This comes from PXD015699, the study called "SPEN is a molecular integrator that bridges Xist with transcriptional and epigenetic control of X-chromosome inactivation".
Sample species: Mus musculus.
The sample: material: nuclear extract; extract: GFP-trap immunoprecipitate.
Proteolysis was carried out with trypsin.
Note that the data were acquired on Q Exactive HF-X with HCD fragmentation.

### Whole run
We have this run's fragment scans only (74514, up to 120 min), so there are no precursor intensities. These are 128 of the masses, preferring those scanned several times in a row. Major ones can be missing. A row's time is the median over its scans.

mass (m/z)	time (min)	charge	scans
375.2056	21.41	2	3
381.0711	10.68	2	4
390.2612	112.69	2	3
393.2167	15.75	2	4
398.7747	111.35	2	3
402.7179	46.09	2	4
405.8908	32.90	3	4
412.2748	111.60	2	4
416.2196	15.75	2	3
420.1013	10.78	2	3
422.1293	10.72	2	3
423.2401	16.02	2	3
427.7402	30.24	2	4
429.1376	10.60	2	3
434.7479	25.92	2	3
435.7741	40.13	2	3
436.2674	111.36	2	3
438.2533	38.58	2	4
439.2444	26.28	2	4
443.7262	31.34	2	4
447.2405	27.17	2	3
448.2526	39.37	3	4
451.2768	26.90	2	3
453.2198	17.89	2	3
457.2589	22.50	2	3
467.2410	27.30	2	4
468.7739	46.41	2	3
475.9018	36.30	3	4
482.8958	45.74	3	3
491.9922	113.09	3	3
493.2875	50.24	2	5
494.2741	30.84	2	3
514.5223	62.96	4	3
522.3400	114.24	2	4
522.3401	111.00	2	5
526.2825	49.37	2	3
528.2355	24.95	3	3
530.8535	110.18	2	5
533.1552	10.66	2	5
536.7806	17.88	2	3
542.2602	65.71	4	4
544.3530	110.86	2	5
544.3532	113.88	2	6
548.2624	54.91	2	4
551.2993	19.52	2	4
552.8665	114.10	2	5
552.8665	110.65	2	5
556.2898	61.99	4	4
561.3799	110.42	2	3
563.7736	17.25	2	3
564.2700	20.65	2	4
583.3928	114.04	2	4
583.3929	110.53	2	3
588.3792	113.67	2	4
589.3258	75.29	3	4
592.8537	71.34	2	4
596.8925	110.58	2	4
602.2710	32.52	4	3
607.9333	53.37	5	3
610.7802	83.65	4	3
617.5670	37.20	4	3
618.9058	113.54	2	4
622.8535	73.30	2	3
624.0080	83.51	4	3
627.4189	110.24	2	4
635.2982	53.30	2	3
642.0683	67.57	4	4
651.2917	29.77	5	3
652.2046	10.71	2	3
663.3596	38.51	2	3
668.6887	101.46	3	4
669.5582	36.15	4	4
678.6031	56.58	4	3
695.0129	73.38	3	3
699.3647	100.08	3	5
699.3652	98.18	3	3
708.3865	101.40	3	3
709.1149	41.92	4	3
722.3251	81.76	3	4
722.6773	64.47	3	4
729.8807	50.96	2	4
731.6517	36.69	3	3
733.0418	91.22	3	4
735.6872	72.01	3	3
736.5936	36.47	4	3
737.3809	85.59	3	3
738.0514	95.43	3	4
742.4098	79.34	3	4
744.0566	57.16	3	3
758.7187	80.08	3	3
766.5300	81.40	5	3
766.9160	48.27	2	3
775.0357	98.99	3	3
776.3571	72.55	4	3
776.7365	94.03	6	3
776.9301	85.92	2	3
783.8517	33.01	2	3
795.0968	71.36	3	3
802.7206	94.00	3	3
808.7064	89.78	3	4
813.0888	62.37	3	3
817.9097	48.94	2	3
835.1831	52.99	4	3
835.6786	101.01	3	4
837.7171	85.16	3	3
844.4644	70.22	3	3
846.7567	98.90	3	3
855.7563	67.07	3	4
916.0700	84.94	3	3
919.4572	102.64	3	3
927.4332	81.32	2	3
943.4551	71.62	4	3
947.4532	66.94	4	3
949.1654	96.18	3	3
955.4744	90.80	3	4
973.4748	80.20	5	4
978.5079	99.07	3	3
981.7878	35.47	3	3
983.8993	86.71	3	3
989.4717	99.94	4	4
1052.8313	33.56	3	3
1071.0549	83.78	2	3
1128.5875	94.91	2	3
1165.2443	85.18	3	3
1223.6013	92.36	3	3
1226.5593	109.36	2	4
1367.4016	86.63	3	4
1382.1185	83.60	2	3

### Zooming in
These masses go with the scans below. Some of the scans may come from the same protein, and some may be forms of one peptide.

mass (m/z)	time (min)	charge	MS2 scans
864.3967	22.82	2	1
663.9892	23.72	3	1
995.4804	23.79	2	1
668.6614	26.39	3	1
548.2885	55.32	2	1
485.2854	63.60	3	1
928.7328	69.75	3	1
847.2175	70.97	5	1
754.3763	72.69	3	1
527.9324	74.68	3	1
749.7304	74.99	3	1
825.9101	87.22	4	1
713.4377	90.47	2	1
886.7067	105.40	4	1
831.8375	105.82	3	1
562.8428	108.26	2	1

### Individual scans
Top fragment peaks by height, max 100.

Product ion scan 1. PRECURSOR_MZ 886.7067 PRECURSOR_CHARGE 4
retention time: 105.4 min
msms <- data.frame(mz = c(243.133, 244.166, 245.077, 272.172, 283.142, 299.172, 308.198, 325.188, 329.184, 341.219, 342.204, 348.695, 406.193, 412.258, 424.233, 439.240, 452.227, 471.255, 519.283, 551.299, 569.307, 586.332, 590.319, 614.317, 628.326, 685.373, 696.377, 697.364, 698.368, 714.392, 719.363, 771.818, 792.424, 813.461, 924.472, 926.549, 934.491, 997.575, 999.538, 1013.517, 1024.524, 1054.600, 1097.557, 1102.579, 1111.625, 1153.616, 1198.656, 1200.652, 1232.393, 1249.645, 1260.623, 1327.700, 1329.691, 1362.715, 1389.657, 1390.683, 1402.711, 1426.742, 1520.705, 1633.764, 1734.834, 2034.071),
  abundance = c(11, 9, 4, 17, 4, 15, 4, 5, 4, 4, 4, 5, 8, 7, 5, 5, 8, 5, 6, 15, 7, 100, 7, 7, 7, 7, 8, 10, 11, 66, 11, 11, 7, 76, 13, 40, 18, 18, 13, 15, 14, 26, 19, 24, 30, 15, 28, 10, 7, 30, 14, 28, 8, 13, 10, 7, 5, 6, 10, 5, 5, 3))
Sequence: SAVGHVFSLDKNLQSLITLMEYYSKEALGDSK, 99%
From: Protein virilizer homolog (Virma, A2AIV2)
Marked peaks: 1097.557 -> y10; 934.491 -> y9; 1013.517 -> b10; 551.299 -> b6; 1024.524 -> y18^2; 1260.623 -> y11; 924.472 -> y16^2; 698.368 -> b7; 719.363 -> y7; 1389.657 -> y12; 1520.705 -> y13; 452.227 -> b5; 406.193 -> y4; 792.424 -> b15^2; 590.319 -> y6; 628.326 -> b12^2; 519.283 -> y5; 1734.834 -> y15; 424.233 -> y8^2; 1633.764 -> y14; 329.184 -> int. LQS

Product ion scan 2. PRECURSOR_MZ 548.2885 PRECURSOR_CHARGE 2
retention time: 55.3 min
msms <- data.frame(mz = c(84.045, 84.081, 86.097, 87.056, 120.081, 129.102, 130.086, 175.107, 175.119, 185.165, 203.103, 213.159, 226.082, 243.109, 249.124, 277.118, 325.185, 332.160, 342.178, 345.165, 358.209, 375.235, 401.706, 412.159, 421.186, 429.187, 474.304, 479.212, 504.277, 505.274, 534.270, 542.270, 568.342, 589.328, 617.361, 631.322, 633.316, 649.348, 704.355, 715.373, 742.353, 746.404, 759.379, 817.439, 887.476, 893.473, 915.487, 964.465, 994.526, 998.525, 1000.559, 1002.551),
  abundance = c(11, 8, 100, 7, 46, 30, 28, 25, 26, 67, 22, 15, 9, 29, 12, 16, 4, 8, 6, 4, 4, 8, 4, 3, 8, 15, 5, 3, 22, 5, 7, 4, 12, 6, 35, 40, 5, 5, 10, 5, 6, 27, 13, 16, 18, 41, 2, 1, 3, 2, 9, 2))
Sequence: TTFEIEISR, 99%
From: Protein virilizer homolog (Virma, A2AIV2)
Marked peaks: 86.097 -> imm L/I; 120.081 -> imm F; 893.473 -> y7; 617.361 -> y5; 746.404 -> y6; 175.119 -> y1; 175.107 -> a2; 203.103 -> b2; 504.277 -> y4; 277.118 -> int. FE; 249.124 -> int. TF; 84.045 -> imm E-18; 332.160 -> b3-18; 375.235 -> y3; 358.209 -> y3-17; 479.212 -> b4; 994.526 -> y8
Probably mixed in: MM(ox)LDDIVSR/2 at m/z 548.26, with 474.304 -> y4; 589.328 -> y5; 704.355 -> y6; 817.439 -> y7

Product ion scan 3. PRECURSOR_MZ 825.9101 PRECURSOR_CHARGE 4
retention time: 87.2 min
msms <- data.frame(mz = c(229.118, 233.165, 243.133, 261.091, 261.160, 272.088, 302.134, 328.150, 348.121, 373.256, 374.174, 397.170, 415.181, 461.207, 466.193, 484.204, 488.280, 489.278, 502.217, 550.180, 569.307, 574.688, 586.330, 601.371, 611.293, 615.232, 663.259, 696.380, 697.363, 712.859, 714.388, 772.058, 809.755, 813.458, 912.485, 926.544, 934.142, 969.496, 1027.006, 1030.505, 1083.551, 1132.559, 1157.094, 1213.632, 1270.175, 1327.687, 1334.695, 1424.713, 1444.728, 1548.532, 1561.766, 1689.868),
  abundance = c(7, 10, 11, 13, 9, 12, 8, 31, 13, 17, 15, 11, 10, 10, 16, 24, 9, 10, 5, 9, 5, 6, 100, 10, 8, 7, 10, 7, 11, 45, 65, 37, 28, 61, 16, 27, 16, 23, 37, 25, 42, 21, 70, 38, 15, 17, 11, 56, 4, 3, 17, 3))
Sequence: (ac)-AVDSSMELLFLDTFKHPSAEQSSHIDVVR, 99%
From: Protein virilizer homolog (Virma, A2AIV2)
Marked peaks: 1157.094 -> y20^2; 1424.713 -> y13; 712.859 -> y13^2; 1083.551 -> y19^2; 1213.632 -> y21^2; 1027.006 -> y18^2; 328.150 -> b3; 484.204 -> b5-18; 969.496 -> y17^2; 373.256 -> y3; 1561.766 -> y14; 912.485 -> y8; 374.174 -> int. MEL; 1270.175 -> y22^2; 348.121 -> int. SME; 261.091 -> int. ME; 397.170 -> b4-18; 243.133 -> int. EL; 1334.695 -> y23^2; 601.371 -> y5; 415.181 -> b4; 461.207 -> int. SMEL; 233.165 -> int. LF-28; 488.280 -> y4; 261.160 -> int. LF; 302.134 -> int. VDS; 229.118 -> int. LD; 615.232 -> b6-18; 502.217 -> b5; 1689.868 -> y15

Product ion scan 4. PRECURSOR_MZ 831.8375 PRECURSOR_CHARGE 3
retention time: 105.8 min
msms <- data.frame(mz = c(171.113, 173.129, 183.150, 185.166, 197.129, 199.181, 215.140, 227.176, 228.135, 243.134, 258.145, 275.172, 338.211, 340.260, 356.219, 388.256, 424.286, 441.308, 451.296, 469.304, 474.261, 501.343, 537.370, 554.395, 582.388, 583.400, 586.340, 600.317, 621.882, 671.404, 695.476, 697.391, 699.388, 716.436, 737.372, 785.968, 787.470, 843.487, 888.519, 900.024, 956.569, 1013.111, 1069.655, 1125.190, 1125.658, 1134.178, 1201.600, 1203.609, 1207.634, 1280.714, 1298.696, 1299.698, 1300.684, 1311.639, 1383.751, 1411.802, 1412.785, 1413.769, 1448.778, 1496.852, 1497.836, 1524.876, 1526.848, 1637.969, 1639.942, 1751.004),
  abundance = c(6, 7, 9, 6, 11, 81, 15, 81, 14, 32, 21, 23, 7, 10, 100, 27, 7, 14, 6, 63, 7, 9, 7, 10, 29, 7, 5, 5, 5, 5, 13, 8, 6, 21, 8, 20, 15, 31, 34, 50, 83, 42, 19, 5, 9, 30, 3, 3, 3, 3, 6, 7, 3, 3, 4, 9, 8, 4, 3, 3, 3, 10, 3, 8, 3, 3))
Sequence: LLELILLDQTVRVVTAGSAILQK, 99%
From: Protein virilizer homolog (Virma, A2AIV2)
Marked peaks: 356.219 -> b3; 956.569 -> y18^2; 227.176 -> b2; 199.181 -> a2; 469.304 -> b4; 900.024 -> y17^2; 1013.111 -> y19^2; 888.519 -> y9; 243.134 -> int. LE; 843.487 -> y16^2; 1134.178 -> y21^2; 582.388 -> b5; 388.256 -> y3; 275.172 -> y2; 716.436 -> y7; 258.145 -> y2-17; 785.968 -> y15^2; 1069.655 -> y20^2; 787.470 -> y8; 215.140 -> int. LE-28; 441.308 -> a4; 695.476 -> b6; 340.260 -> int. LIL; 554.395 -> a5; 501.343 -> y4; 1125.658 -> y21-17^2; 338.211 -> b3-18; 451.296 -> b4-18; 621.882 -> y12^2

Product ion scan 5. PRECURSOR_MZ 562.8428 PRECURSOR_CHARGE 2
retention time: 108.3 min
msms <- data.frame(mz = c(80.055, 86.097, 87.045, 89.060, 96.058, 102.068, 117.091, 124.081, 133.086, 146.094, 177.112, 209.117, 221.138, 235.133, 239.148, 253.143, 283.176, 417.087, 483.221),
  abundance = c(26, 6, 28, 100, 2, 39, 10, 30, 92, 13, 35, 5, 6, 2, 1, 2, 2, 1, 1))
Sequence: AIPALDKLQR, 35%
From: Gastrokine-2 (Gkn2, Q9CQS6), if the peptide is right
Marked peaks: 86.097 -> imm L/I

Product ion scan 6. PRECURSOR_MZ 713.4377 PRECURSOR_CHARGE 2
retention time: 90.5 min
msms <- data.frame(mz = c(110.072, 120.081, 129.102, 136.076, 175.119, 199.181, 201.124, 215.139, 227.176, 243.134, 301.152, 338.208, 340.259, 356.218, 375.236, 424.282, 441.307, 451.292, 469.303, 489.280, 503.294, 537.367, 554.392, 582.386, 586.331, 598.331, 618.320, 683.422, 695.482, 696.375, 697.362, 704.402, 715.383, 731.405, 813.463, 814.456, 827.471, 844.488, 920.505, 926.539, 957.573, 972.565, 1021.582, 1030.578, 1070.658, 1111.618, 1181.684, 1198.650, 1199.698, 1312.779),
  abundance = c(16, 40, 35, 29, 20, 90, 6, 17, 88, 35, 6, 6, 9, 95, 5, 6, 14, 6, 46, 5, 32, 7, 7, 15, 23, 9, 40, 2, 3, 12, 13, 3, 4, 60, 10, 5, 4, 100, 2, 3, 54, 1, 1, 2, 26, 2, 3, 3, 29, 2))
Relative to scan 4, the neutral mass is about 1067.63 Da lighter. The peaks in common include that scan's b2, b3, b4 and b5.
Sequence: LLELILLDQTVR, 99%
From: Protein virilizer homolog (Virma, A2AIV2)
Marked peaks: 844.488 -> y7; 356.218 -> b3; 199.181 -> a2; 227.176 -> b2; 731.405 -> y6; 957.573 -> y8; 469.303 -> b4; 618.320 -> y5; 243.134 -> int. LE; 503.294 -> y4; 1199.698 -> y10; 1070.658 -> y9; 175.119 -> y1; 215.139 -> int. LE-28; 582.386 -> b5; 441.307 -> a4; 340.259 -> int. LIL; 554.392 -> a5; 338.208 -> b3-18; 201.124 -> int. TV; 451.292 -> b4-18; 375.236 -> y3; 1181.684 -> y10-18; 1312.779 -> y11

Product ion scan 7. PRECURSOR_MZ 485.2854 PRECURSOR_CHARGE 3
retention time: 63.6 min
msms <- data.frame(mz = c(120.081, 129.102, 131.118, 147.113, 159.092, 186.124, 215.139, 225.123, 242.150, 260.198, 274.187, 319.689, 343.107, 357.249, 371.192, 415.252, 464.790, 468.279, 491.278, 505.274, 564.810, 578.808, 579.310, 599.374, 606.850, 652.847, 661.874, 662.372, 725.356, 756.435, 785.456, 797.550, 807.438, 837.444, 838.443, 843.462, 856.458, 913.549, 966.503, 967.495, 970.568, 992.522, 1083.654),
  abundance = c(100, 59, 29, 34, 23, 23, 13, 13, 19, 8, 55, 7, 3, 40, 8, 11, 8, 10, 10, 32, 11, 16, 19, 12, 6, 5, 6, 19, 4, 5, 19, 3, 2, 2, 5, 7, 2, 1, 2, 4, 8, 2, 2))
Sequence: LQELGKWLEPLK, 99%
From: Protein virilizer homolog (Virma, A2AIV2)
Marked peaks: 129.102 -> y1-18; 357.249 -> y3; 147.113 -> y1; 159.092 -> imm W; 785.456 -> y6; 662.372 -> y11-17^2; 242.150 -> b2; 225.123 -> b2-17; 599.374 -> y5; 468.279 -> y4-18; 970.568 -> y8; 371.192 -> b3; 260.198 -> y2; 606.850 -> y10^2; 661.874 -> y11-18^2; 838.443 -> b7-17; 1083.654 -> y9; 913.549 -> y7

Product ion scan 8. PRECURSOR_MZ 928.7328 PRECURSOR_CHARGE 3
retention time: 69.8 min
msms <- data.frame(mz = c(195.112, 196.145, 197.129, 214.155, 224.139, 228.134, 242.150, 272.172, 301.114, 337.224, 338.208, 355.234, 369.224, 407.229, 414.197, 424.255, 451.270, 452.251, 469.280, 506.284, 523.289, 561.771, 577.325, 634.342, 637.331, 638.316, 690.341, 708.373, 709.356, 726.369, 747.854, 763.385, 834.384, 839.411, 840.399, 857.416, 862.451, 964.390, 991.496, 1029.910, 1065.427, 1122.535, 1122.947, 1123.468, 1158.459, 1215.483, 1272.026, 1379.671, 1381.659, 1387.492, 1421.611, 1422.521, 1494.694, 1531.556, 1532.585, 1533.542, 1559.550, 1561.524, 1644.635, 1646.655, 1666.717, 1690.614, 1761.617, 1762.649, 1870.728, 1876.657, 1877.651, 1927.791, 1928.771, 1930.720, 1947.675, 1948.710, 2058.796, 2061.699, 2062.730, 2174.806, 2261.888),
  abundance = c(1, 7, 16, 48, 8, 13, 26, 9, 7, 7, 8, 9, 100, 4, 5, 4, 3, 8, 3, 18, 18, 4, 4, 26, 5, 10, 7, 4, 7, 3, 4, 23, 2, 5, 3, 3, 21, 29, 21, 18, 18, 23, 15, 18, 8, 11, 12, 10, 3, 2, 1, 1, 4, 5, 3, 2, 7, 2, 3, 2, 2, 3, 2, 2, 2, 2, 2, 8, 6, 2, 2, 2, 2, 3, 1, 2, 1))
Sequence: QILNADAM(ox)GCCGD(-h2o)DSGLMEVEGAHPPR, 80%
From: Protein virilizer homolog (Virma, A2AIV2), if the peptide is right
Marked peaks: 369.224 -> y3; 214.155 -> a2; 242.150 -> b2; 634.342 -> y6; 763.385 -> y7; 1122.535 -> y10; 991.496 -> y9; 862.451 -> y8; 506.284 -> y4; 1029.910 -> y20^2; 523.289 -> b5-17; 1065.427 -> y21^2; 1122.947 -> y22^2; 228.134 -> int. LN; 1272.026 -> y25^2; 1215.483 -> y24^2; 638.316 -> b6-17; 1379.671 -> y13; 355.234 -> b3; 272.172 -> y2; 338.208 -> b3-17; 452.251 -> b4-17; 224.139 -> b2-18; 1158.459 -> y23^2; 709.356 -> b7-17; 690.341 -> y13^2; 301.114 -> int. NAD; 337.224 -> b3-18; 414.197 -> int. LNAD; 637.331 -> b6-18; 1531.556 -> b16-18; 561.771 -> y10^2; 1494.694 -> y14; 708.373 -> b7-18; 577.325 -> y5; 747.854 -> y14^2; 451.270 -> b4-18; 469.280 -> b4; 1644.635 -> b17-18; 2058.796 -> y20; 2261.888 -> b23-17; 195.112 -> int. PP

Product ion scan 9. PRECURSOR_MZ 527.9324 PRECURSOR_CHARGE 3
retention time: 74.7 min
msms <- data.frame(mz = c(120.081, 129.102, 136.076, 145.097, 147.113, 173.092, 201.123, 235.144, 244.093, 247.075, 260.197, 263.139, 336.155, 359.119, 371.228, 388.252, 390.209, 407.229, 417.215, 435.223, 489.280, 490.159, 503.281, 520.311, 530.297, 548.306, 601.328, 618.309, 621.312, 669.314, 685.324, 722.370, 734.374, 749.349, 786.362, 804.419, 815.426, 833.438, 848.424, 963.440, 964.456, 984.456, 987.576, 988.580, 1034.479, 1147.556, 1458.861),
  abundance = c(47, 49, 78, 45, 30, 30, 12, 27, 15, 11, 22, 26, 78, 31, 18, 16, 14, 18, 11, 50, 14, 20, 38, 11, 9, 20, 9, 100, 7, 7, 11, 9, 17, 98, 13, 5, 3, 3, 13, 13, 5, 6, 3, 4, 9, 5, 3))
Sequence: TAYVLADVMDDQLK, 99%
From: Protein virilizer homolog (Virma, A2AIV2)
Marked peaks: 618.309 -> y5; 749.349 -> y6; 136.076 -> imm Y; 336.155 -> b3; 435.223 -> b4; 129.102 -> y1-18; 145.097 -> a2; 503.281 -> y4; 359.119 -> int. DDQ; 173.092 -> b2; 147.113 -> y1; 235.144 -> int. YV-28; 263.139 -> int. YV; 260.197 -> y2; 490.159 -> int. MDDQ; 548.306 -> b5; 371.228 -> y3-17; 407.229 -> a4; 734.374 -> b7; 388.252 -> y3; 244.093 -> int. DQ; 848.424 -> y7; 963.440 -> y8; 417.215 -> b4-18; 520.311 -> a5; 247.075 -> int. MD; 601.328 -> b6-18; 530.297 -> b5-18; 1034.479 -> y9; 1147.556 -> y10; 815.426 -> b8-18; 833.438 -> b8

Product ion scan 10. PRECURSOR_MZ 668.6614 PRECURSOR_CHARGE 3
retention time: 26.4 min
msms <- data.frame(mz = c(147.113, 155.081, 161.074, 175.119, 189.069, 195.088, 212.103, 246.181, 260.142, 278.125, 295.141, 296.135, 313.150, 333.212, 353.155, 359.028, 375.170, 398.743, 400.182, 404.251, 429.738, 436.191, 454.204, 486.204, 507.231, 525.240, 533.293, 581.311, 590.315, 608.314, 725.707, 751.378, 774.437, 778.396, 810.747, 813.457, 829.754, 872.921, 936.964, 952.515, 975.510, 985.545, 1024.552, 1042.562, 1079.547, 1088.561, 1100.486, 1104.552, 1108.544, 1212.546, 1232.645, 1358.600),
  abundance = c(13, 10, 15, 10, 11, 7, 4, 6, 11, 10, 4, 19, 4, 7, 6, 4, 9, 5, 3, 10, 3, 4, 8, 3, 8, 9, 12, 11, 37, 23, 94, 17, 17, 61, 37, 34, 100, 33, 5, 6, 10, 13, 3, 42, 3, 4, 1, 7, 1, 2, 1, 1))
Sequence: MKDQGPDKENSGAVE(me)ASVK, 45%
From: Protein virilizer homolog (Virma, A2AIV2), if the peptide is right
Marked peaks: 872.921 -> y17^2; 608.314 -> y12-17^2; 751.378 -> y15^2; 774.437 -> y8; 147.113 -> y1; 260.142 -> b2; 404.251 -> y4; 975.510 -> y10; 375.170 -> b3; 333.212 -> y3; 1104.552 -> y11; 246.181 -> y2; 936.964 -> y18^2; 486.204 -> b4-17; 1232.645 -> y12; 1358.600 -> b13

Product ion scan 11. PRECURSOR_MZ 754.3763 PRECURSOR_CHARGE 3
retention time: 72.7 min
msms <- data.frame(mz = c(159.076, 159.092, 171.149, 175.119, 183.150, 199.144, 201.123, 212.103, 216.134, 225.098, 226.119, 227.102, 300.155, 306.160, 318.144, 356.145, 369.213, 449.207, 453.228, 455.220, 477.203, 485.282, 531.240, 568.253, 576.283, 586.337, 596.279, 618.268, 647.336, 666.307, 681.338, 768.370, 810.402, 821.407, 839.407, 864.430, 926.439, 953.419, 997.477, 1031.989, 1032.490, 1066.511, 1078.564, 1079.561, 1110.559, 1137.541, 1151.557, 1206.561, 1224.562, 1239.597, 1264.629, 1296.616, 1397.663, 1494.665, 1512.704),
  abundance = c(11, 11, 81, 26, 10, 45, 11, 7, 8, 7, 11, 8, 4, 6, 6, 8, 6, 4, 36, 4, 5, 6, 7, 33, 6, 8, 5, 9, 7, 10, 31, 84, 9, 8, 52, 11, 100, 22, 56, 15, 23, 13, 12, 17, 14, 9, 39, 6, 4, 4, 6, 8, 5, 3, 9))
Sequence: VVSTFSKDTGELASASLDFMR, 99%
From: Protein virilizer homolog (Virma, A2AIV2)
Marked peaks: 926.439 -> y8; 768.370 -> y6; 171.149 -> a2; 997.477 -> y9; 839.407 -> y7; 199.144 -> b2; 1151.557 -> b11; 453.228 -> y3; 568.253 -> y4; 681.338 -> y5; 175.119 -> y1; 1032.490 -> y19^2 13C; 1031.989 -> y19^2; 1110.559 -> y10; 201.123 -> int. SL; 159.076 -> int. TG; 1512.704 -> y14; 1296.616 -> y12; 216.134 -> int. SK; 306.160 -> y2; 576.283 -> b11^2; 369.213 -> b4-18; 1264.629 -> b12; 1397.663 -> y13; 1239.597 -> y11; 300.155 -> int. GEL

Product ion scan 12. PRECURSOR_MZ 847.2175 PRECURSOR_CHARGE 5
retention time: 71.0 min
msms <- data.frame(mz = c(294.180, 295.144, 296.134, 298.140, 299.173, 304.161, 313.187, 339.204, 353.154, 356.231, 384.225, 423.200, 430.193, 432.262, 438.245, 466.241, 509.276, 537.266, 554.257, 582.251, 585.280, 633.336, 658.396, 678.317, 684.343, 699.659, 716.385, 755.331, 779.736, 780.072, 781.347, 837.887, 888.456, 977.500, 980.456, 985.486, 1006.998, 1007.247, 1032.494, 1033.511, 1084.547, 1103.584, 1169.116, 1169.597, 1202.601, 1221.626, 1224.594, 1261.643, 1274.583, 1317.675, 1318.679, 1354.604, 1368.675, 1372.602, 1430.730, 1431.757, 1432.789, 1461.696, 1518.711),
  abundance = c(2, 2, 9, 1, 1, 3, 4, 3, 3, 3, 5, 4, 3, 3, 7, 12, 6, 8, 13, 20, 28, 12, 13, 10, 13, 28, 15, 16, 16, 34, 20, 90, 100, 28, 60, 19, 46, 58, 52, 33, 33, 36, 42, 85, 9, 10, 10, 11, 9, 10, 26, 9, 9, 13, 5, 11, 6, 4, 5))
Sequence: AHSGLPDNRAYGETSPHTFQLDLFFNNVSKPSAPVFDR, 60%
From: Protein virilizer homolog (Virma, A2AIV2), if the peptide is right
Marked peaks: 888.456 -> y8; 1103.584 -> y10; 633.336 -> y5; 466.241 -> b5; 678.317 -> b7; 1221.626 -> y21^2; 296.134 -> b3; 438.245 -> a5; 1430.730 -> y13; 353.154 -> b4

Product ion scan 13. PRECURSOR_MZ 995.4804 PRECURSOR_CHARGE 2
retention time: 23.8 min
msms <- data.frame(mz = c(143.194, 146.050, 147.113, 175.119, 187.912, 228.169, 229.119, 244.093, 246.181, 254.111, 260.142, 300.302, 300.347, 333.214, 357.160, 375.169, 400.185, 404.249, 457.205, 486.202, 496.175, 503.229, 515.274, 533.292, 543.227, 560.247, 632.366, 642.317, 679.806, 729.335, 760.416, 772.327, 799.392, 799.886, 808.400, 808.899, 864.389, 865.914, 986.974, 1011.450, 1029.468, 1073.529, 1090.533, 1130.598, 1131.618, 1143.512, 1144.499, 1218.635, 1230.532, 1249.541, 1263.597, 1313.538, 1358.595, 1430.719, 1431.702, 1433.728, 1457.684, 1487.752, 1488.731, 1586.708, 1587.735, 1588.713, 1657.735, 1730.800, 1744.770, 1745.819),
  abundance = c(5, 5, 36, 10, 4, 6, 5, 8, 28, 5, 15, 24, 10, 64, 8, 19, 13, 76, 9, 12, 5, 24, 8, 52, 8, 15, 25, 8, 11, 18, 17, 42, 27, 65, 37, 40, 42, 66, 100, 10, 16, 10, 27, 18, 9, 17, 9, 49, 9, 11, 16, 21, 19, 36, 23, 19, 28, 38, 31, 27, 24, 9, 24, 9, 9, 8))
Sequence: MKDQGPDKENSGAVEASVK, 99%
From: Protein virilizer homolog (Virma, A2AIV2)
Marked peaks: 986.974 -> parent-17^2; 404.249 -> y4; 865.914 -> y17^2; 799.886 -> y16-17^2; 333.214 -> y3; 533.292 -> y5; 1218.635 -> y12; 864.389 -> b17-17^2; 772.327 -> b7; 808.899 -> y16^2 13C; 1487.752 -> y15; 808.400 -> y16^2; 147.113 -> y1; 1430.719 -> y14; 1457.684 -> b14; 246.181 -> y2; 1586.708 -> b15; 1090.533 -> y11; 799.392 -> y16-18^2; 632.366 -> y6; 503.229 -> b4; 1657.735 -> b16; 1358.595 -> b13; 375.169 -> b3; 729.335 -> b14^2; 760.416 -> y8; 1143.512 -> b10; 1029.468 -> b9; 260.142 -> b2; 560.247 -> b5; 486.202 -> b4-17; 679.806 -> b13^2; 1073.529 -> y11-17; 1011.450 -> b9-18; 1230.532 -> b11; 1744.770 -> b17; 1730.800 -> y17; 543.227 -> b5-17; 515.274 -> y5-18; 357.160 -> b3-18; 244.093 -> int. DQ; 228.169 -> y2-18; 229.119 -> int. VE

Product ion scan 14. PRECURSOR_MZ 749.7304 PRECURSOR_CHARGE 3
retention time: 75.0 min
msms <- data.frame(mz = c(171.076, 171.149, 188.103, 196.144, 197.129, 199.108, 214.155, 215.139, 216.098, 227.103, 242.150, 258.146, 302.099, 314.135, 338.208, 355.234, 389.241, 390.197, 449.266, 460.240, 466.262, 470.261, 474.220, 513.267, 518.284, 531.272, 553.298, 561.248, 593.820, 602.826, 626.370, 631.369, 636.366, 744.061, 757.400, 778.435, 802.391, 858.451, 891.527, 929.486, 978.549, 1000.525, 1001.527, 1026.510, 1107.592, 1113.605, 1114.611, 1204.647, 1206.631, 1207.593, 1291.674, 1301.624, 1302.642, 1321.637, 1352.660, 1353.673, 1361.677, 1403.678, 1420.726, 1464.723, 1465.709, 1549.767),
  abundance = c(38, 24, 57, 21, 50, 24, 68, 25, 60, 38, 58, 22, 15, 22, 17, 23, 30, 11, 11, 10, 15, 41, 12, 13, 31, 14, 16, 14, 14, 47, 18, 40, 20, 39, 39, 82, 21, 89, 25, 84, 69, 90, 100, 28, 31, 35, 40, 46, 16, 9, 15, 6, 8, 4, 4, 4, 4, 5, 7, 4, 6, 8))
Sequence: QLLQSKEESPESLFLELEK, 99%
From: Protein virilizer homolog (Virma, A2AIV2)
Marked peaks: 778.435 -> y6; 978.549 -> y8; 214.155 -> a2; 216.098 -> int. QS; 242.150 -> b2; 188.103 -> int. QS-28; 602.826 -> y10^2; 1204.647 -> y10; 631.369 -> y5; 744.061 -> parent-17^3; 227.103 -> int. PE; 518.284 -> y4; 1107.592 -> y9; 389.241 -> y3; 1026.510 -> b9-17; 891.527 -> y7; 199.108 -> int. PE-28; 355.234 -> b3; 314.135 -> int. ESP; 258.146 -> y2-18; 338.208 -> b3-17; 553.298 -> b5-17; 1291.674 -> y11; 466.262 -> b4-17; 593.820 -> y10-18^2; 513.267 -> b9-18^2; 474.220 -> int. SKEE; 1549.767 -> y13; 1420.726 -> y12; 1403.678 -> y12-17

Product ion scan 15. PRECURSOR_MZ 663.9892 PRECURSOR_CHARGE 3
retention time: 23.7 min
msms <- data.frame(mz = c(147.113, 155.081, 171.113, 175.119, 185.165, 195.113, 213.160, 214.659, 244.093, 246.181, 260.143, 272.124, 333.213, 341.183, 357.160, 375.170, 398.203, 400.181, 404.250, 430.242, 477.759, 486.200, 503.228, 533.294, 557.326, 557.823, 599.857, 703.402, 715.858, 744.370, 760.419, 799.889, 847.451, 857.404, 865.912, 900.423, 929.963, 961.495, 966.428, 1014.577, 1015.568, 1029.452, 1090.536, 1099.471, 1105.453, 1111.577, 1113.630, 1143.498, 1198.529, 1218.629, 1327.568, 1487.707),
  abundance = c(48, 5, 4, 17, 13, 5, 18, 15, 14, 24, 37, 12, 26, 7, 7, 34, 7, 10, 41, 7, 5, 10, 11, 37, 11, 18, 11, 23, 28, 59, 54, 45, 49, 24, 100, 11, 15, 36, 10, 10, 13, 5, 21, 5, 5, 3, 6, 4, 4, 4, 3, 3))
The same neutral mass as scan 13, in a different charge state and at about the same time. Shared peaks include that scan's y2, y3, y4, y5, y8, y11, y12 and y17^2.
Sequence: MKDQGPDKENSGAVEASVK, 99%
From: Protein virilizer homolog (Virma, A2AIV2)
Marked peaks: 865.912 -> y17^2; 744.370 -> y15^2; 760.419 -> y8; 847.451 -> y9; 147.113 -> y1; 799.889 -> y16-17^2; 404.250 -> y4; 533.294 -> y5; 260.143 -> b2; 961.495 -> y10; 375.170 -> b3; 715.858 -> y14^2; 333.213 -> y3; 246.181 -> y2; 857.404 -> y17-17^2; 703.402 -> y7; 1090.536 -> y11; 929.963 -> y18^2; 244.093 -> int. DQ; 900.423 -> b8; 503.228 -> b4; 486.200 -> b4-17; 341.183 -> int. PDK; 357.160 -> b3-18; 398.203 -> int. GPDK; 155.081 -> int. GP; 171.113 -> int. AV; 1218.629 -> y12

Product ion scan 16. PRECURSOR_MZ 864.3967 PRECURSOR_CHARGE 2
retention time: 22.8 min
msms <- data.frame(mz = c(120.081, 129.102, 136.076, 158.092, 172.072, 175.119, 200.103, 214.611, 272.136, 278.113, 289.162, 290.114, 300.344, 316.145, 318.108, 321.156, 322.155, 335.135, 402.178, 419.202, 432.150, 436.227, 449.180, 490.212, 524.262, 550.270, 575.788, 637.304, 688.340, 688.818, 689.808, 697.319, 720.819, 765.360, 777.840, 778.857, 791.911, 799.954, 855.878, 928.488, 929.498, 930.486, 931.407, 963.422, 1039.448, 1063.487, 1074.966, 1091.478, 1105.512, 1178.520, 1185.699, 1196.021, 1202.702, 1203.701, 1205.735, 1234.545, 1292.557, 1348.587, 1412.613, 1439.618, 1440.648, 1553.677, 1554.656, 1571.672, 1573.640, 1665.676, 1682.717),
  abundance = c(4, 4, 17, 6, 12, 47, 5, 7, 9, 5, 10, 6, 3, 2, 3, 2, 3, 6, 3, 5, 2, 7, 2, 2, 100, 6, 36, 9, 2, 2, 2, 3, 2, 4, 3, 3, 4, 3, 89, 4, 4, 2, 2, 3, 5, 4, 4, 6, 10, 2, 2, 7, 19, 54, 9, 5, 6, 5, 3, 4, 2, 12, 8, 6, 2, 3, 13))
Sequence: GNYNESR(me2)GGQSNFNR, 80%
From: Protein virilizer homolog (Virma, A2AIV2), if the peptide is right
Marked peaks: 855.878 -> parent-17^2; 175.119 -> y1; 575.788 -> y10^2; 136.076 -> imm Y; 1553.677 -> b14; 172.072 -> b2; 289.162 -> y2; 637.304 -> y5; 272.136 -> y2-17; 436.227 -> y3; 550.270 -> y4; 158.092 -> y1-17; 335.135 -> b3; 1091.478 -> b10; 1292.557 -> b12; 278.113 -> int. NY; 419.202 -> y3-17; 1439.618 -> b13; 765.360 -> y6; 120.081 -> imm F; 1063.487 -> a10; 778.857 -> y13^2; 318.108 -> b3-17; 697.319 -> y12^2; 963.422 -> b9; 449.180 -> b4; 688.818 -> y12-17^2; 1178.520 -> b11; 688.340 -> y12-18^2; 432.150 -> b4-17

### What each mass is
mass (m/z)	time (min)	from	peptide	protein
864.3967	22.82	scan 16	GNYNESR(me2)GGQSNFNR (uncertain)	Virma, if the peptide is right
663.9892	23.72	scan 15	MKDQGPDKENSGAVEASVK	Virma
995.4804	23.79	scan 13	MKDQGPDKENSGAVEASVK	Virma
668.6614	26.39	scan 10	MKDQGPDKENSGAVE(me)ASVK (only a guess)	Virma, if the peptide is right
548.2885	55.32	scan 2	TTFEIEISR	Virma
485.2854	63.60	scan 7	LQELGKWLEPLK	Virma
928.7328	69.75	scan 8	QILNADAM(ox)GCCGD(-h2o)DSGLMEVEGAHPPR (uncertain)	Virma, if the peptide is right
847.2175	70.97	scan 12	AHSGLPDNRAYGETSPHTFQLDLFFNNVSKPSAPVFDR (uncertain)	Virma, if the peptide is right
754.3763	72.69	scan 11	VVSTFSKDTGELASASLDFMR	Virma
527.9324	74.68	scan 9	TAYVLADVMDDQLK	Virma
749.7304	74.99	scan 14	QLLQSKEESPESLFLELEK	Virma
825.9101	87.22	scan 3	(ac)-AVDSSMELLFLDTFKHPSAEQSSHIDVVR	Virma
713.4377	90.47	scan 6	LLELILLDQTVR	Virma
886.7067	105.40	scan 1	SAVGHVFSLDKNLQSLITLMEYYSKEALGDSK	Virma
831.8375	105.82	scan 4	LLELILLDQTVRVVTAGSAILQK	Virma
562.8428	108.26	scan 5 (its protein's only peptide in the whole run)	AIPALDKLQR (only a guess)	Gkn2, if the peptide is right (rests on one peptide)

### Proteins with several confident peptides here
- Scans 1, 2, 3, 4, 6, 7, 9, 11, 13, 14 and 15: 10 peptides of Protein virilizer homolog (Virma, A2AIV2). These scans cover residues 2-30, 357-384, 534-556, 809-840, 887-898, 1381-1401, 1439-1457 and 1515-1528 of its 1811 residues. Scans 8, 10, 12 and 16 may belong here too.